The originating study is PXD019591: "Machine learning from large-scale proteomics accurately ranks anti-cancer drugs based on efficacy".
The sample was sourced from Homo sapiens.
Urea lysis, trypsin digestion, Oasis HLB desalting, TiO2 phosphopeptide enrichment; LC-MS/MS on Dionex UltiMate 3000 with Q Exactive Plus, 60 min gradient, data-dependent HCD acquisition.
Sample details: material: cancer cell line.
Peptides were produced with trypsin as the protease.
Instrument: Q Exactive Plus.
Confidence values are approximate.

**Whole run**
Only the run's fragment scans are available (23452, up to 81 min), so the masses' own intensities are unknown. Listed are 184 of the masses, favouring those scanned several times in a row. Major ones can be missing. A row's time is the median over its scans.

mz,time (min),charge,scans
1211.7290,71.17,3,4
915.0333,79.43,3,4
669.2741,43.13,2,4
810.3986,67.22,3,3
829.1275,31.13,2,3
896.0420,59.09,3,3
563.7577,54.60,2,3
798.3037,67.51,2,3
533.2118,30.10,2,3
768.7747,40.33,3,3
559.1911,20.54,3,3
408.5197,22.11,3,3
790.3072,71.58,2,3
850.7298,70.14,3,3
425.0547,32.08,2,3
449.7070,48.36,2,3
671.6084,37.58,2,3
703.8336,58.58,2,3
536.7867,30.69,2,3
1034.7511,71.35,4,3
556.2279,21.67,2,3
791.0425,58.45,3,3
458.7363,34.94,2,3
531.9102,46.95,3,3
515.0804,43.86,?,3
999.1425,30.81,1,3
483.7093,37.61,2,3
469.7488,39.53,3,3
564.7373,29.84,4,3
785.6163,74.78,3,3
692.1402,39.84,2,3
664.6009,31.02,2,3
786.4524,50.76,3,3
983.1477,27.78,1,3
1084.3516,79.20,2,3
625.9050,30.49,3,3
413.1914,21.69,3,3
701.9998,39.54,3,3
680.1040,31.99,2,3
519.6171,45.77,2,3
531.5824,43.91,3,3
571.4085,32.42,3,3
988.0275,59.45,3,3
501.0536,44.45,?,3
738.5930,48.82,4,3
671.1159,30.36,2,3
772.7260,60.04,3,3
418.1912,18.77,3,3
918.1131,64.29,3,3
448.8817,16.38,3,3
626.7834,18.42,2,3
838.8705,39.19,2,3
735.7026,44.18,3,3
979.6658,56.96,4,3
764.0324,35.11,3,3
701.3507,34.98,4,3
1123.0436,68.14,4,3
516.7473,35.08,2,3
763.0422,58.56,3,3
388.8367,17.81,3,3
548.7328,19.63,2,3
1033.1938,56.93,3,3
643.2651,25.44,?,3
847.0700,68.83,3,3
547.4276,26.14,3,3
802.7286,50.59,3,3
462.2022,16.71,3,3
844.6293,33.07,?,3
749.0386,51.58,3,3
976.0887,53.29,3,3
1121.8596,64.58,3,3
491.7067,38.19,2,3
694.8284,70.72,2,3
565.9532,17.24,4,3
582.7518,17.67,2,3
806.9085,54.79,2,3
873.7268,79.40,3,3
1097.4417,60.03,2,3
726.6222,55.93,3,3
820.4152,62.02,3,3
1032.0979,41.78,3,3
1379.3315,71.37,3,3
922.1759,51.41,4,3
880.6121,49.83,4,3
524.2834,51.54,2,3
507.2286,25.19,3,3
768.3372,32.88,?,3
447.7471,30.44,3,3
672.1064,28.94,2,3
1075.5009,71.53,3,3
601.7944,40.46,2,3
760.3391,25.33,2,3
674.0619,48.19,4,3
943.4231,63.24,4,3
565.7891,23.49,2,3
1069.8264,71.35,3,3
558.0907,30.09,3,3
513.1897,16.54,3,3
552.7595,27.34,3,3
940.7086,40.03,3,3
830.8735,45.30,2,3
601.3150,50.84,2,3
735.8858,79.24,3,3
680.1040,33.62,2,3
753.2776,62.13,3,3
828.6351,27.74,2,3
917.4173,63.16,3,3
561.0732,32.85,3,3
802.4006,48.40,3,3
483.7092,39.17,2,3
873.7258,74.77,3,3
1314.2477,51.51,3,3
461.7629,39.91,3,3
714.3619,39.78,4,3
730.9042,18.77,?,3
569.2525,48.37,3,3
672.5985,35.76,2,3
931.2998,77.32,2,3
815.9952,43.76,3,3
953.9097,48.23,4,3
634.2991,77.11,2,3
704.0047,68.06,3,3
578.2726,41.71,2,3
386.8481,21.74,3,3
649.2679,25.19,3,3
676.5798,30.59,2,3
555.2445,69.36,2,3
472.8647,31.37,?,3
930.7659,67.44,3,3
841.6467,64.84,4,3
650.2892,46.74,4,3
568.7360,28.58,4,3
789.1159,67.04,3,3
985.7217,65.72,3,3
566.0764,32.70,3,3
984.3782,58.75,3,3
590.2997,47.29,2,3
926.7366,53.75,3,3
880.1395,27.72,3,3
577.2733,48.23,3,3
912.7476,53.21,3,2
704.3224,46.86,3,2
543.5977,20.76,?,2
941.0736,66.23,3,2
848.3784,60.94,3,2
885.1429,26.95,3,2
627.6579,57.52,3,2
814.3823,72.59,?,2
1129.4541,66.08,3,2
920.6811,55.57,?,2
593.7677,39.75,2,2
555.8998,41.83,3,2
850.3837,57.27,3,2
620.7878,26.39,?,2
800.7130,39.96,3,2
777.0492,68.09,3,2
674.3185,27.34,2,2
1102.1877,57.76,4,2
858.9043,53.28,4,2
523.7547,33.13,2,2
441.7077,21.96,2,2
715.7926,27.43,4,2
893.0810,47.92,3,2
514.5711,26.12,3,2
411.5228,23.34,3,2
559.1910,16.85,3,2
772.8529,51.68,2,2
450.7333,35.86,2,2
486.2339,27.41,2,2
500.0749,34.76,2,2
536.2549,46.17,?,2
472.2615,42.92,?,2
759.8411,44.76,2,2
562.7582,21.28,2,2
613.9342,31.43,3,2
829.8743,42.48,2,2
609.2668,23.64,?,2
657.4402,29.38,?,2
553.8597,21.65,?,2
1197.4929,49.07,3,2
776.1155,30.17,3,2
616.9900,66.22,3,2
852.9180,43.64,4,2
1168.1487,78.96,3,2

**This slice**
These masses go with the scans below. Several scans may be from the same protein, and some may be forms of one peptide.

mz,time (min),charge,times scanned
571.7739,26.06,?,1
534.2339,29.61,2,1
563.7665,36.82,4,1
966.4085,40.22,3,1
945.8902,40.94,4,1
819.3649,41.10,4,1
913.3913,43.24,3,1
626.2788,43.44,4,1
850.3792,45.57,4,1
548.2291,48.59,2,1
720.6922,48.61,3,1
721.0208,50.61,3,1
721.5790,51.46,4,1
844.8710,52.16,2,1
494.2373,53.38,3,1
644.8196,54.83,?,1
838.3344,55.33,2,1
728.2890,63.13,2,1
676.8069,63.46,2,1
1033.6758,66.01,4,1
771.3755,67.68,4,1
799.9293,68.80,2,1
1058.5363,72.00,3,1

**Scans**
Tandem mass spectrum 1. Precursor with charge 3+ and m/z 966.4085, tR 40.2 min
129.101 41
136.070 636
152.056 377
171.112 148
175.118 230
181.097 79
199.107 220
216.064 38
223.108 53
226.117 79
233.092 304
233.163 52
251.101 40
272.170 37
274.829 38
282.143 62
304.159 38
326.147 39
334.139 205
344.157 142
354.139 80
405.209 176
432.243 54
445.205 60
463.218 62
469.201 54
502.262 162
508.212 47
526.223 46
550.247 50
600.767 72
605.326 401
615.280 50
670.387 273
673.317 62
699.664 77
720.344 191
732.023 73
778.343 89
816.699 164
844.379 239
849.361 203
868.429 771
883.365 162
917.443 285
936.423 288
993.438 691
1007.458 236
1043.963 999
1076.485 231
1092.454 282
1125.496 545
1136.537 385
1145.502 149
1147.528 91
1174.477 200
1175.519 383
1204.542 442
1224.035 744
Leading candidate: YSTPTYTGGQSESHVQS[Phospho]ASEDTVTER (confidence 0.99)
Identified fragments: y20-H3PO4(2+) (1043.963), y19-H3PO4(2+) (993.438), y11-H3PO4 (1204.542), y5 (605.326), b2-H2O (233.092), y8 (936.423), y9 (1007.458), y10-H3PO4 (1076.485), y1 (175.118), internal-TP (199.107), b3-H2O (334.139), y23(3+) (849.361), y6 (720.344), y3 (405.209), internal-TP-CO (171.112), internal-TGGQ (344.157), internal-ESH (354.139), internal-TP-H2O (181.097), internal-TPTY (463.218), a2 (223.108), b5 (550.247), b2 (251.101), y2 (304.159)

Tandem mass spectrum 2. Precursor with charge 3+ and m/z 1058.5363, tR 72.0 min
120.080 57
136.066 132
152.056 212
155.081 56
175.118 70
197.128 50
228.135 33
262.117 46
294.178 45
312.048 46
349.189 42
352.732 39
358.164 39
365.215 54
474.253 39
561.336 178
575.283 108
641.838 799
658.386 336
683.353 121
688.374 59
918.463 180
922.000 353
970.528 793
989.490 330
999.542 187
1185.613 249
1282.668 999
Leading candidate: NFSGTASTSLLGPPPGLLT[Phospho]PPVATELSQNAR (confidence 0.90)
Identified fragments: y12 (1282.668), y12(2+) (641.838), y19-H3PO4(2+) (970.528), y18-H3PO4(2+) (922.000), y9 (989.490), y11 (1185.613), y8 (918.463), y13-H3PO4(2+) (683.353), y5 (575.283), y1 (175.118), y6 (688.374), F immonium (120.080), internal-GP (155.081), internal-LGPP (365.215), internal-PV (197.128), b2 (262.117), internal-PPV (294.178)

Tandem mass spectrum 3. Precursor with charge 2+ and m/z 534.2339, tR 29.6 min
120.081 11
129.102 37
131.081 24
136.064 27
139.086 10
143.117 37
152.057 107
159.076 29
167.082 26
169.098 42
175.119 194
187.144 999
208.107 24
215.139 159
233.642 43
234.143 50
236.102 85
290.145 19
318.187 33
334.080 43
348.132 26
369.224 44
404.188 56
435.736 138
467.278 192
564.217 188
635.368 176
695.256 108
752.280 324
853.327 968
Leading candidate: TITGMC[Carbamidomethyl]NN[Deamidated]R (confidence 0.98)
Identified fragments: a2 (187.144), y7 (853.327), y6 (752.280), y1 (175.119), y4 (564.217), b2 (215.139), y5 (695.256), y3 (404.188), internal-TG (159.076), y5(2+) (348.132), internal-TG-CO (131.081), y2 (290.145)

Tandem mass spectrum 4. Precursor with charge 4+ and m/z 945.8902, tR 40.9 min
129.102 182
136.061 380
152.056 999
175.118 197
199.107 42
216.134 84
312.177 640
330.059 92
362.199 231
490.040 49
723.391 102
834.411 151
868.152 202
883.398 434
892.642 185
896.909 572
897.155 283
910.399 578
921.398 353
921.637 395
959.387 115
Leading candidate: KSS[Phospho]FNVSDVARPEAAGS[Phospho]PPEEGGC[Carbamidomethyl]TEGT[Phospho]PAKDHR (confidence 0.20) / KSSFNVS[Phospho]DVARPEAAGS[Phospho]PPEEGGC[Carbamidomethyl]TEGT[Phospho]PAKDHR (confidence 0.15) / KSS[Phospho]FNVSDVARPEAAGS[Phospho]PPEEGGC[Carbamidomethyl]T[Phospho]EGTPAKDHR (confidence 0.05) / KSSFNVS[Phospho]DVARPEAAGS[Phospho]PPEEGGC[Carbamidomethyl]T[Phospho]EGTPAKDHR (confidence 0.05) / another sequence or form (confidence 0.55)
Identified fragments for the first candidate: y2 (312.177), y17-H3PO4(2+) (910.399), b17-H3PO4(2+) (883.398), prec-H3PO4(4+) (921.398), y6(2+) (362.199), y1 (175.118), y17(2+) (959.387), y6 (723.391), b2 (216.134), b2-NH3 (199.107)

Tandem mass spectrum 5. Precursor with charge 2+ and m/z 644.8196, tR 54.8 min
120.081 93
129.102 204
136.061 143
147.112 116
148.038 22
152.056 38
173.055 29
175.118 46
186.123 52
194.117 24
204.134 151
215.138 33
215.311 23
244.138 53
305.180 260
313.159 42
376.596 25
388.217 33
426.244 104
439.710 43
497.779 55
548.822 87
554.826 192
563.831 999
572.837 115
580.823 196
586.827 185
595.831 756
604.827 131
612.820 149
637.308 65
Leading candidate: RSS[Phospho]LLSLM[Oxidation]TGK (confidence 0.85) / RS[Phospho]SLLSLM[Oxidation]TGK (confidence 0.10)
Identified fragments for the first candidate: prec-H3PO4(2+) (595.831), y3 (305.180), y1-H2O (129.102), y2 (204.134), prec-CH4SO(2+) (612.820), y1 (147.112), b4-H3PO4 (426.244), b5 (637.308), b2 (244.138), y2-H2O (186.123), b3-H3PO4 (313.159), y4-CH4SO (388.217)

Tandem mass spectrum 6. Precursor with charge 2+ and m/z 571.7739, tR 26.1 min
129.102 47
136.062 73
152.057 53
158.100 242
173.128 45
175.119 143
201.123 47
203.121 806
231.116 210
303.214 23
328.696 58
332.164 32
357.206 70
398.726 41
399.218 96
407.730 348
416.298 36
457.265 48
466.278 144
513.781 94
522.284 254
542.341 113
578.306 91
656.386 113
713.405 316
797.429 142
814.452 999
Leading candidate: MVTGNGS[Phospho]LKR (confidence 0.99)
Identified fragments: y8-H3PO4 (814.452), a2 (203.121), y8-H3PO4(2+) (407.730), y7-H3PO4 (713.405), b2 (231.116), y1 (175.119), y6-H3PO4 (656.386), y5-H3PO4 (542.341), y7-H3PO4(2+) (357.206), y6-H3PO4(2+) (328.696), y9-H3PO4(2+) (457.265), internal-VT (201.123), internal-VT-CO (173.128), y3 (416.298), b3 (332.164), y2 (303.214)

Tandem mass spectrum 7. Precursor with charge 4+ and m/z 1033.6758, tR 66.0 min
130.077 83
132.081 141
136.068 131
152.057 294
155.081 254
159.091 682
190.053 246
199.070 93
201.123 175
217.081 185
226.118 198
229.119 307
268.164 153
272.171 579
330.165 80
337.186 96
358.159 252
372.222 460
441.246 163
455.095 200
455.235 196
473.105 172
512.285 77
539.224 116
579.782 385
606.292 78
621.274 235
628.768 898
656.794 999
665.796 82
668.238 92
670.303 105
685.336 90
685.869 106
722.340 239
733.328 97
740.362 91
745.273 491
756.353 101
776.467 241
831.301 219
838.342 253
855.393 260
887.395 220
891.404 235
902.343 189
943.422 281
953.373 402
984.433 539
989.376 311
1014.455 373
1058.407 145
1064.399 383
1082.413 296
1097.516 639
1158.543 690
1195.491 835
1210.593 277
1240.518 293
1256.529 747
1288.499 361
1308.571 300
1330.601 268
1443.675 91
Leading candidate: DTFEHDPSES[Phospho]IDEFNKSSATSGDIWPGLSAYDNS[Phospho]PR (confidence 0.40) / DTFEHDPSESIDEFNKSS[Phospho]ATSGDIWPGLSAYDNS[Phospho]PR (confidence 0.10) / DTFEHDPSESIDEFNKS[Phospho]SATSGDIWPGLSAYDNS[Phospho]PR (confidence 0.10) / DTFEHDPSESIDEFNKSSATS[Phospho]GDIWPGLSAYDNS[Phospho]PR (confidence 0.10) / another sequence or form (confidence 0.30)
Identified fragments for the first candidate: y11(2+) (628.768), y11 (1256.529), y11-H3PO4 (1158.543), W immonium (159.091), y2 (272.171), b6 (745.273), y11-H3PO4(2+) (579.782), y8 (989.376), b11-H3PO4 (1240.518), internal-IDE (358.159), y6 (831.301), y4-H3PO4 (455.235), y7 (902.343), b2 (217.081), internal-PGL (268.164), b9 (1058.407), y6-H3PO4 (733.328), b2-H2O (199.070), y5 (668.238)

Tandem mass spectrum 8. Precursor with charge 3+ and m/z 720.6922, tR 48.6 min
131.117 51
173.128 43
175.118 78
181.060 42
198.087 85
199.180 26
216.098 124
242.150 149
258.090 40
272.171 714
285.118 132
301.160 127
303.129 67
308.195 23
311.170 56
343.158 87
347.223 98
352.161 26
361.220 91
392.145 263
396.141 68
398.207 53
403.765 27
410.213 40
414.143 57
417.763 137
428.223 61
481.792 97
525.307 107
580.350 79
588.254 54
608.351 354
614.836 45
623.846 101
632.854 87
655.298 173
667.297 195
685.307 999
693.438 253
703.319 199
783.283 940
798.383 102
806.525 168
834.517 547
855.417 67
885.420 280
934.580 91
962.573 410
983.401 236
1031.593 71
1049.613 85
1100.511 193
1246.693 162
Leading candidate: GSRPPLILQSQSLPC[Carbamidomethyl]SS[Phospho]PR (confidence 0.90) / GSRPPLILQSQSLPC[Carbamidomethyl]S[Phospho]SPR (confidence 0.10)
Identified fragments for the first candidate: y6-H3PO4 (685.307), y6 (783.283), y2 (272.171), b8 (834.517), b9 (962.573), b6 (608.351), y8-H3PO4 (885.420), y6(2+) (392.145), y8 (983.401), y10-H3PO4 (1100.511), a8 (806.525), b12-H2O (1246.693), internal-LQ (242.150), b8(2+) (417.763), internal-SQS-H2O (285.118), b3 (301.160), internal-QS (216.098), b10(2+) (525.307), y7-H3PO4 (798.383), b12-H2O(2+) (623.846), b9(2+) (481.792), b7(2+) (361.220), a9 (934.580), b12(2+) (632.854), y6-H3PO4(2+) (343.158), b10 (1049.613), internal-QS-H2O (198.087), y1 (175.118), b10-H2O (1031.593), internal-SQS (303.129), y4-H3PO4 (428.223), y5-H3PO4 (588.254), internal-PC[Carbamidomethyl] (258.090), internal-PPL (308.195)

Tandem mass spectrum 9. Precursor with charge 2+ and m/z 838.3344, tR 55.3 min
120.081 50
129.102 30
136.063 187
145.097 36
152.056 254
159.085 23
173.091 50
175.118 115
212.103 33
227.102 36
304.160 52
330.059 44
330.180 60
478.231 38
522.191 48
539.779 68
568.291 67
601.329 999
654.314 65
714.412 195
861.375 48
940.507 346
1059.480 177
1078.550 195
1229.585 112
Leading candidate: ATGDGS[Phospho]S[Phospho]PELPSLER (confidence 0.85) / another sequence or form (confidence 0.15)
Identified fragments: y5 (601.329), y8 (940.507), y6 (714.412), y1 (175.118), y2 (304.160), b2 (173.091), a2 (145.097), internal-PE (227.102), b3-H2O (212.103)

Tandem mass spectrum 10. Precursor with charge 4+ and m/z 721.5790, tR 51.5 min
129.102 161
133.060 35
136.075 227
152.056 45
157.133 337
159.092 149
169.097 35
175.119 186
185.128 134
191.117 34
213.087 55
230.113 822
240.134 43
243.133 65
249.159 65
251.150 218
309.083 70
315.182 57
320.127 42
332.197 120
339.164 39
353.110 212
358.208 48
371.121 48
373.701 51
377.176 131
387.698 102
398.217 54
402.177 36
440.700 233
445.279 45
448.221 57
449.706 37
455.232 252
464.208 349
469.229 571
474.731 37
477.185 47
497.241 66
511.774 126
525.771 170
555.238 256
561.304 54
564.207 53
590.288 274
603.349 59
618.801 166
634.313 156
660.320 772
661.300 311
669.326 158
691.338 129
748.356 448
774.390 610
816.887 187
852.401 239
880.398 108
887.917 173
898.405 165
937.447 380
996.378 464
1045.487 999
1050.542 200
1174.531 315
Leading candidate: HLFS[Phospho]STENLAAGSWKEPAEGGGLSSDR (confidence 0.45) / HLFSS[Phospho]TENLAAGSWKEPAEGGGLSSDR (confidence 0.35) / HLFSST[Phospho]ENLAAGSWKEPAEGGGLSSDR (confidence 0.15)
Identified fragments for the first candidate: y11 (1045.487), b8 (996.378), y8 (748.356), y4 (464.208), y12 (1174.531), b9(2+) (555.238), y17(2+) (852.401), b2 (251.150), y16(2+) (816.887), y1 (175.119), y18(2+) (887.917), b8-H3PO4 (898.405), y6 (634.313), W immonium (159.092), y3 (377.176), y7 (691.338), b3 (398.217), b8-H3PO4(2+) (449.706), internal-AGSW (402.177)

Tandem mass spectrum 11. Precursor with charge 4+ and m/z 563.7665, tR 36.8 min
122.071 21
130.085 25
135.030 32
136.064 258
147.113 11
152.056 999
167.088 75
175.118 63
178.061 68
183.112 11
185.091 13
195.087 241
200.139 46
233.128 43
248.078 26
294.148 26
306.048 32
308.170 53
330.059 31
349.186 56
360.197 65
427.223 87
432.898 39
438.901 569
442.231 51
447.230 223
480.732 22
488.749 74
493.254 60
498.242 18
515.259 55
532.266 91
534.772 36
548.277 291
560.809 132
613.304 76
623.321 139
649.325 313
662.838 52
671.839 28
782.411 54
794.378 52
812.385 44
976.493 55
Leading candidate: GHLSRPEAQSLS[Phospho]PYTTSANR (confidence 0.95)
Identified fragments: y6 (649.325), y5 (548.277), b2 (195.087), y4 (447.230), b12-H3PO4(2+) (623.321), b10(2+) (532.266), b9(2+) (488.749), y3 (360.197), y1 (175.118), b9 (976.493), b3 (308.170), y7-H2O (794.378), y7 (812.385), b13-H3PO4(2+) (671.839)

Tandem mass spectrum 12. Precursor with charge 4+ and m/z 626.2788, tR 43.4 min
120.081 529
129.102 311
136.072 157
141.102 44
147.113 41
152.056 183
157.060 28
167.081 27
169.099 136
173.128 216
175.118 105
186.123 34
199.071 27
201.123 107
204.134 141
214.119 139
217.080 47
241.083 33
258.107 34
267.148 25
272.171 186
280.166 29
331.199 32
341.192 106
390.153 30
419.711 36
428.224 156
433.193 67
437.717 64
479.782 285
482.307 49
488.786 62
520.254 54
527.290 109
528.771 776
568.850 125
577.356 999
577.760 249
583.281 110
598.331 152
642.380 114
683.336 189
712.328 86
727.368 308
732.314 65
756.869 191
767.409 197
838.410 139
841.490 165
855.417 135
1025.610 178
Leading candidate: VNSNGKES[Phospho]PGSSEFFQEAVSHGK (confidence 0.60) / VNSNGKESPGS[Phospho]SEFFQEAVSHGK (confidence 0.10) / VNSNGKESPGSS[Phospho]EFFQEAVSHGK (confidence 0.10) / VNS[Phospho]NGKESPGSSEFFQEAVSHGK (confidence 0.05)
Identified fragments for the first candidate: F immonium (120.081), y1-H2O (129.102), y7 (727.368), y4 (428.224), y6 (598.331), y2 (204.134), y8-NH3 (838.410), b2 (214.119), b6-NH3 (583.281), y5 (527.290), y3 (341.192), b7-NH3 (712.328), y1 (147.113), y8-NH3(2+) (419.711), a2 (186.123)

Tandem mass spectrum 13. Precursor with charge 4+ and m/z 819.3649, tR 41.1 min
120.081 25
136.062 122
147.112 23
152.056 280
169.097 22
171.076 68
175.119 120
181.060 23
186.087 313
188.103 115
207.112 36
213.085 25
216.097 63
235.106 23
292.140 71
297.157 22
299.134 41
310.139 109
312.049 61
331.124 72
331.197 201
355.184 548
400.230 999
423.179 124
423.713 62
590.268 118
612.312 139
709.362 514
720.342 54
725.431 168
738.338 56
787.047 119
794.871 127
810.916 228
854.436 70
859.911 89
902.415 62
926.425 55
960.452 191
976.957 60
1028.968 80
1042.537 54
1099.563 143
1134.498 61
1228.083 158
Leading candidate: [Acetyl]-AGQPGHMPHGGSSNNLC[Carbamidomethyl]HT[Phospho]LGPVHPPDPQR (confidence 0.60) / [Acetyl]-AGQPGHMPHGGS[Phospho]SNNLC[Carbamidomethyl]HTLGPVHPPDPQR (confidence 0.15) / [Acetyl]-AGQPGHMPHGGSS[Phospho]NNLC[Carbamidomethyl]HTLGPVHPPDPQR (confidence 0.15)
Identified fragments for the first candidate: y3 (400.230), y6(2+) (355.184), y6 (709.362), internal-GQ (186.087), y10 (1099.563), y5 (612.312), prec-H3PO4(4+) (794.871), internal-PGHM (423.179), y1 (175.119), b6 (590.268), internal-PPD (310.139), internal-PGH (292.140), b2 (171.076), y15(2+) (902.415), y7(2+) (423.713), y9 (1042.537), b3 (299.134), internal-PD (213.085)

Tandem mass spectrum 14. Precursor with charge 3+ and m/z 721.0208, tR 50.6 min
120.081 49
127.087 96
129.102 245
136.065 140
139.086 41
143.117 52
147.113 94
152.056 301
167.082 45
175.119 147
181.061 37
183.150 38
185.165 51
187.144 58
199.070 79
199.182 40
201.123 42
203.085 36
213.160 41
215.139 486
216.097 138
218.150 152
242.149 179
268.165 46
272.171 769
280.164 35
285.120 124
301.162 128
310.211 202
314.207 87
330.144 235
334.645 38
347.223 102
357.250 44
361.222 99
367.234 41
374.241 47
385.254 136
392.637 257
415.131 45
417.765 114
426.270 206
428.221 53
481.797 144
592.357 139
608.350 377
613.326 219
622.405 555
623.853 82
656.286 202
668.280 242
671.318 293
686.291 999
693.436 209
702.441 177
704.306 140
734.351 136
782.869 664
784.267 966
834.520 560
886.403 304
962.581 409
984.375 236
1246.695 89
Leading candidate: GSRPPLILQSQS[Phospho]LPC[Carbamidomethyl]SSPR at M+1 (confidence 0.50) / GSRPPLILQS[Phospho]QSLPC[Carbamidomethyl]SSPR at M+1 (confidence 0.15) / another sequence or form (confidence 0.35)
Identified fragments for the first candidate: y6-NH3 (686.291), y2 (272.171), b8 (834.520), b9 (962.581), b6 (608.350), y1 (175.119), b9(2+) (481.797), b3 (301.162), b8(2+) (417.765), b7(2+) (361.222), b12-H3PO4 (1246.695), b12-H3PO4(2+) (623.853), y4-H2O (428.221)

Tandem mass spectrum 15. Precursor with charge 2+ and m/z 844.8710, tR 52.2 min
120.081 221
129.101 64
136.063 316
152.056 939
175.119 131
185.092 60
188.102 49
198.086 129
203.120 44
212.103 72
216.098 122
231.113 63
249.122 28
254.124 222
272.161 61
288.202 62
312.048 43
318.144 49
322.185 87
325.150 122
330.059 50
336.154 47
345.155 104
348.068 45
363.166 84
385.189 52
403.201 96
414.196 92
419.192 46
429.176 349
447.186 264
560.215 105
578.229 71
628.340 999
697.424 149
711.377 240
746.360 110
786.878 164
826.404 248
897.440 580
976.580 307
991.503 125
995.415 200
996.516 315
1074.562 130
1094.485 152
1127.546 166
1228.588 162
Leading candidate: QSFTMVADT[Phospho]PENLR (confidence 0.99)
Identified fragments: y5 (628.340), y8-H3PO4 (897.440), y9-H3PO4 (996.516), b4-NH3 (447.186), y7-H3PO4 (826.404), y6-H3PO4 (711.377), F immonium (120.081), y8 (995.415), y10-H3PO4 (1127.546), y11-H3PO4 (1228.588), y9 (1094.485), y1 (175.119), b2-H2O (198.086), b2 (216.098), b3-H2O (345.155), internal-TMVA (403.201), b3 (363.166), b5-NH3 (578.229), internal-FT-H2O (231.113), y2 (288.202), internal-SFT-H2O (318.144), a2 (188.102), internal-SFT (336.154), internal-FT (249.122)

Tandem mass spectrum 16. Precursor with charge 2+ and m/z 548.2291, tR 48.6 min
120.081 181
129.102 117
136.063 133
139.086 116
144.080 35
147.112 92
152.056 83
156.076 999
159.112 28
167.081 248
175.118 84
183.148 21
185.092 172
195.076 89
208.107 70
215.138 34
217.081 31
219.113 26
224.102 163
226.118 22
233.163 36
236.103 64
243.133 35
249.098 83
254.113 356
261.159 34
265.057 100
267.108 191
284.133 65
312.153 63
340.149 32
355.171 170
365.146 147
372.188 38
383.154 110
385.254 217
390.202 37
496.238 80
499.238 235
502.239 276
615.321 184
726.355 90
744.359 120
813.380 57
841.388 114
Leading candidate: S[Phospho]PSELFAQH (confidence 0.80) / SPS[Phospho]ELFAQH (confidence 0.20)
Identified fragments for the first candidate: y1 (156.076), b3-H3PO4 (254.113), y4 (502.239), b2-H3PO4 (167.081), prec-H3PO4(2+) (499.238), y2-NH3 (267.108), y5 (615.321), F immonium (120.081), internal-PS (185.092), y3 (355.171), y6 (744.359), b4-H3PO4 (383.154), b2 (265.057), y6-H2O (726.355), b5-H3PO4 (496.238), y2 (284.133), y7-H2O (813.380), internal-ELF-H2O (372.188), internal-ELF (390.202), internal-LF-CO (233.163), internal-EL (243.133), internal-EL-CO (215.138), internal-LF (261.159), internal-SE (217.081), internal-FA (219.113)

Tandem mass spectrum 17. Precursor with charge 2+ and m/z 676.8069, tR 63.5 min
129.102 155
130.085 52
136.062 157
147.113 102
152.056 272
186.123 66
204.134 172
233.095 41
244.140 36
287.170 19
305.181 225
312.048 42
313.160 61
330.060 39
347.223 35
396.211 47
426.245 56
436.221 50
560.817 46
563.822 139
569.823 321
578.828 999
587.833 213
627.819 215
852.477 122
Relative to scan 5, this peptide measures about 63.97 Da heavier. The peaks in common include that scan's b2, y1, y2 and y3.
Leading candidate: RSS[Phospho]LLS[Phospho]LMTGK (confidence 0.75) / RS[Phospho]SLLS[Phospho]LMTGK (confidence 0.25)
Identified fragments for the first candidate: y3 (305.181), prec-H3PO4(2+) (627.819), y2 (204.134), y1-H2O (129.102), y1 (147.113), y2-H2O (186.123), b3-H3PO4 (313.160), b4-H3PO4 (426.245), y1-NH3 (130.085), y4 (436.221), b2 (244.140), y3-H2O (287.170)

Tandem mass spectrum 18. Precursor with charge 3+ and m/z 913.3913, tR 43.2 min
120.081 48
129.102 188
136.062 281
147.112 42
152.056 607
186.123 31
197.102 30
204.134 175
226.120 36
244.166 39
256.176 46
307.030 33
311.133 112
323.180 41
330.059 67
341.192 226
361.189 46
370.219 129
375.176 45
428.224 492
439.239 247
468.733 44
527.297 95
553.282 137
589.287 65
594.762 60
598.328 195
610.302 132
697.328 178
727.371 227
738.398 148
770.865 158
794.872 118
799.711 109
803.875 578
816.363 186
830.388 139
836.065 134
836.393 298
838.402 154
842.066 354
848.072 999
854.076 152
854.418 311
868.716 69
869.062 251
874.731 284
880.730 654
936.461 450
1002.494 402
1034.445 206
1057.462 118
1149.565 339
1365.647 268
Leading candidate: RVNS[Phospho]NGKES[Phospho]PGSSEFFQEAVSHGK (confidence 0.98)
Identified fragments: prec-H3PO4(3+) (880.730), y15(2+) (803.875), y4 (428.224), y9 (1002.494), y10 (1149.565), y12 (1365.647), b4-H3PO4 (439.239), y7 (727.371), y3 (341.192), b9-H3PO4 (1034.445), y6 (598.328), y1-H2O (129.102), y2 (204.134), y8-NH3 (838.402), b7-H3PO4 (738.398), b5-H3PO4 (553.282), b6-H3PO4 (610.302), b3 (370.219), y15-H2O(2+) (794.872), y5 (527.297), b11-H3PO4(2+) (594.762), b2-NH3(2+) (120.081), b2 (256.176), y1 (147.112), y3-H2O (323.180), y2-H2O (186.123)

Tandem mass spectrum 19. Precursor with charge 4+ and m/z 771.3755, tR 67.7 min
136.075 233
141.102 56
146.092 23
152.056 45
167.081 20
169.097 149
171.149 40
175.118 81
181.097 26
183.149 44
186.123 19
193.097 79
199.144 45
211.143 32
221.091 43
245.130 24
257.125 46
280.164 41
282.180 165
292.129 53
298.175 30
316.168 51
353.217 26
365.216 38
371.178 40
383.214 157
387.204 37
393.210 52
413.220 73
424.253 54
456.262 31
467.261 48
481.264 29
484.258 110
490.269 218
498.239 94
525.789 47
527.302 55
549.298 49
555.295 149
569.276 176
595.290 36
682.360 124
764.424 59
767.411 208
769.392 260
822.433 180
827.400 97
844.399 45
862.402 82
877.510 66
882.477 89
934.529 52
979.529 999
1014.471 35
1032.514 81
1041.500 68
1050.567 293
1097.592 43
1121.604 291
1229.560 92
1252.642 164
Leading candidate: S[Phospho]KSLS[Phospho]PSLLGYQQPALMAAPLSLADAHR (confidence 0.25) / SKSLS[Phospho]PS[Phospho]LLGYQQPALMAAPLSLADAHR (confidence 0.25) / SKS[Phospho]LS[Phospho]PSLLGYQQPALMAAPLSLADAHR (confidence 0.25) / SKS[Phospho]LSPS[Phospho]LLGYQQPALMAAPLSLADAHR (confidence 0.05) / another sequence or form (confidence 0.20)
Identified fragments for the first candidate: y9 (979.529), y10 (1050.567), y11 (1121.604), y7 (769.392), Y immonium (136.075), y9(2+) (490.269), y15(2+) (767.411), y16-H2O(2+) (822.433), y5 (569.276), internal-PAL (282.180), y12 (1252.642), y3 (383.214), internal-PA (169.097), internal-PALMAA (555.295), y6 (682.360), internal-PALMA (484.258), y4 (498.239), y8 (882.477), b8-H3PO4 (862.402), y1 (175.118), b10-H3PO4 (1032.514), internal-GY-CO (193.097), internal-PALM (413.220), internal-PA-CO (141.102), internal-YQ (292.129), internal-ALM (316.168), y10(2+) (525.789), internal-QQ (257.125), internal-PL-CO (183.149), internal-GY (221.091), internal-PSL-H2O (280.164), internal-ALMA (387.204), internal-PL (211.143), internal-PSL (298.175), y9-H2O(2+) (481.264), internal-AAPL (353.217), internal-LM (245.130)

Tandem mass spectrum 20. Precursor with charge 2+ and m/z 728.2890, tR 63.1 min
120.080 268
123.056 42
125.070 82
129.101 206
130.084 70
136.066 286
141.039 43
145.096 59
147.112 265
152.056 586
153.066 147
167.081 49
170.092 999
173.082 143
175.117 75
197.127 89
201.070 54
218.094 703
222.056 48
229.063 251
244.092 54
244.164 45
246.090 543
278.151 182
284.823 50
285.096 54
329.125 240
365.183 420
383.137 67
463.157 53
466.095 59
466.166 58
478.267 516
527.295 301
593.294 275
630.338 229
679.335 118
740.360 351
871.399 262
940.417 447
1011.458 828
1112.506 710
Leading candidate: NMTAS[Phospho]MFDLSMK (confidence 0.98)
Identified fragments: y9-H3PO4 (1011.458), y10-H3PO4 (1112.506), a2 (218.094), b2 (246.090), y4 (478.267), y8-H3PO4 (940.417), y3 (365.183), y6 (740.360), y5 (593.294), F immonium (120.080), y1 (147.112), y7 (871.399), b2-NH3 (229.063), b3-H2O (329.125), y1-H2O (129.101), y2 (278.151), y1-NH3 (130.084)

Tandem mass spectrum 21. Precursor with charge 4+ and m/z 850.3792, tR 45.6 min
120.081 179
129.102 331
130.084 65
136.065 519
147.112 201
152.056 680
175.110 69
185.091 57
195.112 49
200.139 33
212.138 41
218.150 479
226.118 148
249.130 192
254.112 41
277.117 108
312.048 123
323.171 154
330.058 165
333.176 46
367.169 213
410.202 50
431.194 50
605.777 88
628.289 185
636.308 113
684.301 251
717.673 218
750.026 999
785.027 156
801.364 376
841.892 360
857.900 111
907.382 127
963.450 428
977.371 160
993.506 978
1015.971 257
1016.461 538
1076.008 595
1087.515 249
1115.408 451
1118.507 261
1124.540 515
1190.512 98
Leading candidate: TQHSS[Phospho]LDQSSPPQSGVSTSYNHPVLGMYDAK (confidence 0.40) / TQHS[Phospho]SLDQSSPPQSGVSTSYNHPVLGMYDAK (confidence 0.35) / TQHSSLDQSS[Phospho]PPQSGVSTSYNHPVLGMYDAK (confidence 0.05) / another sequence or form (confidence 0.20)
Identified fragments for the first candidate: y21(3+) (750.026), y9 (993.506), y20(2+) (1076.008), y21(2+) (1124.540), y2 (218.150), y18(2+) (963.450), y15(2+) (841.892), y1-H2O (129.102), y6 (684.301), y20(3+) (717.673), b3 (367.169), y1 (147.112), b8 (977.371), internal-PPQ (323.171), internal-PQ (226.118), b6-H3PO4 (636.308), y1-NH3 (130.084), internal-SP (185.091), internal-SPPQ (410.202), internal-PP (195.112), y3 (333.176), y2-H2O (200.139)

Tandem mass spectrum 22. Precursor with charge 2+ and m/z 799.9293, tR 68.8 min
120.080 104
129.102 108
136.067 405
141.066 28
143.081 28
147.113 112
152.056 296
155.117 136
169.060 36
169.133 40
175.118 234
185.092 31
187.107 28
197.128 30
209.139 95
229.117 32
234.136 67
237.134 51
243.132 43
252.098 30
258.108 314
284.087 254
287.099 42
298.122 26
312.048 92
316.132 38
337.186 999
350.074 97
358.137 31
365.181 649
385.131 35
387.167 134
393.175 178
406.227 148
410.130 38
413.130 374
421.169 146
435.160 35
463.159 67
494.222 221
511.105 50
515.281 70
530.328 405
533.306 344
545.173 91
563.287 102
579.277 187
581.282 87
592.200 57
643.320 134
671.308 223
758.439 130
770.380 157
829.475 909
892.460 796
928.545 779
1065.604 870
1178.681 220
Leading candidate: AADYLHVALDLLER (confidence 0.99)
Identified fragments: y7 (829.475), y9 (1065.604), y8 (928.545), y4 (530.328), y9(2+) (533.306), b3 (258.108), y1 (175.118), b6 (671.308), y10 (1178.681), a4 (393.175), b7 (770.380), b4 (421.169), a6 (643.320), y6 (758.439), internal-HV-CO (209.139), internal-HV (237.134), internal-LE (243.132), internal-LD (229.117), b2 (143.081)

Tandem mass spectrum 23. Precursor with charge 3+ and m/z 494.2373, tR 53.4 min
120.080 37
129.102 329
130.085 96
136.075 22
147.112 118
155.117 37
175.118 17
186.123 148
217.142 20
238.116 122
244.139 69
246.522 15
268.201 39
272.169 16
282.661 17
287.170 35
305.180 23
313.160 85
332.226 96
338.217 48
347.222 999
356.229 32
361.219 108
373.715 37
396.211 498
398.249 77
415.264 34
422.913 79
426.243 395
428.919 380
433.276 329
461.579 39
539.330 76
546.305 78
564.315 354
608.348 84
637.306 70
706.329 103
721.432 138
Relative to scan 5, this peptide measures about 192.07 Da heavier. The peaks in common include scan 5's b2, b5 and y1.
Leading candidate: RSS[Phospho]LLS[Phospho]LMTGKK (confidence 0.90) / RS[Phospho]SLLS[Phospho]LMTGKK (confidence 0.10)
Identified fragments for the first candidate: b4-H3PO4 (426.243), y5 (564.315), y4 (433.276), y1-H2O (129.102), y1 (147.112), b6-H3PO4 (706.329), y3 (332.226), y1-NH3 (130.085), b3-H3PO4 (313.160), y5-H2O (546.305), b5-H3PO4 (539.330), b5 (637.306), b2 (244.139), prec-H3PO4(3+) (461.579), y7-H3PO4(2+) (373.715), internal-TGK (287.170), y4-H2O (415.264), y4(2+) (217.142), y5(2+) (282.661)

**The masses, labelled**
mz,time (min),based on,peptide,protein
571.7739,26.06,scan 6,MVTGNGS[Phospho]LKR,MSH6
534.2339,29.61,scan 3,TITGMC[Carbamidomethyl]NN[Deamidated]R,MPO
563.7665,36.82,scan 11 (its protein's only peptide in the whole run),GHLSRPEAQSLS[Phospho]PYTTSANR,MTA2 (rests on one peptide)
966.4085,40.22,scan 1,YSTPTYTGGQSESHVQS[Phospho]ASEDTVTER,TRMT1L
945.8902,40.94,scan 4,KSS[Phospho]FNVSDVARPEAAGS[Phospho]PPEEGGC[Carbamidomethyl]TEGT[Phospho]PAKDHR (only a guess),"ARHGAP45, if the peptide is right"
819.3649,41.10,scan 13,[Acetyl]-AGQPGHMPHGGSSNNLC[Carbamidomethyl]HT[Phospho]LGPVHPPDPQR (site uncertain),NEK6
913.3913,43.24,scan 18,RVNS[Phospho]NGKES[Phospho]PGSSEFFQEAVSHGK,MIER1
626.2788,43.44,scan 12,VNSNGKES[Phospho]PGSSEFFQEAVSHGK (site uncertain),MIER1
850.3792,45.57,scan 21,TQHSS[Phospho]LDQSSPPQSGVSTSYNHPVLGMYDAK (site uncertain),HDAC4
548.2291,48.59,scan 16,S[Phospho]PSELFAQH (site uncertain),THRAP3
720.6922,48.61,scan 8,GSRPPLILQSQSLPC[Carbamidomethyl]SS[Phospho]PR (site uncertain),NIPBL
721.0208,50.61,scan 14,GSRPPLILQSQS[Phospho]LPC[Carbamidomethyl]SSPR at M+1 (only a guess),"NIPBL, if the peptide is right"
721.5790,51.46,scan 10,HLFS[Phospho]STENLAAGSWKEPAEGGGLSSDR (site uncertain),RAB11FIP1
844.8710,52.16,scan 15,QSFTMVADT[Phospho]PENLR,LASP1
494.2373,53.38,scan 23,RSS[Phospho]LLS[Phospho]LMTGKK (site uncertain),RAB11FIP1
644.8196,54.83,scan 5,RSS[Phospho]LLSLM[Oxidation]TGK (site uncertain),RAB11FIP1
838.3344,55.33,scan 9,ATGDGS[Phospho]S[Phospho]PELPSLER,ZNF106
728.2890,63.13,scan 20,NMTAS[Phospho]MFDLSMK,RAB11FIP1 (or a close relative)
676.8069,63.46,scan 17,RSS[Phospho]LLS[Phospho]LMTGK (site uncertain),RAB11FIP1
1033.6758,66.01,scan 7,DTFEHDPSES[Phospho]IDEFNKSSATSGDIWPGLSAYDNS[Phospho]PR (only a guess),"BCLAF1, if the peptide is right"
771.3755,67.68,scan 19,S[Phospho]KSLS[Phospho]PSLLGYQQPALMAAPLSLADAHR (site uncertain),NFATC2
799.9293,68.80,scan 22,AADYLHVALDLLER,MPO
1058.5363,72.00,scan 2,NFSGTASTSLLGPPPGLLT[Phospho]PPVATELSQNAR,CCAR2

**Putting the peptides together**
- Scans 3 and 22: 2 peptides of Myeloperoxidase (MPO, P05164). These scans cover residues 115-128 and 175-183 of its 745 residues.
- Scans 5, 10, 17, 20 and 23: 4 peptides of Rab11 family-interacting protein 1 (RAB11FIP1, Q6WKZ4). These scans cover residues 152-163, 353-379 and 433-444 of its 1283 residues. 1 of the peptides could also come from a close relative.
- Scans 12 and 18: 2 peptides of Mesoderm induction early response protein 1 (MIER1, Q8N108). These scans cover residues 480-503 of its 512 residues.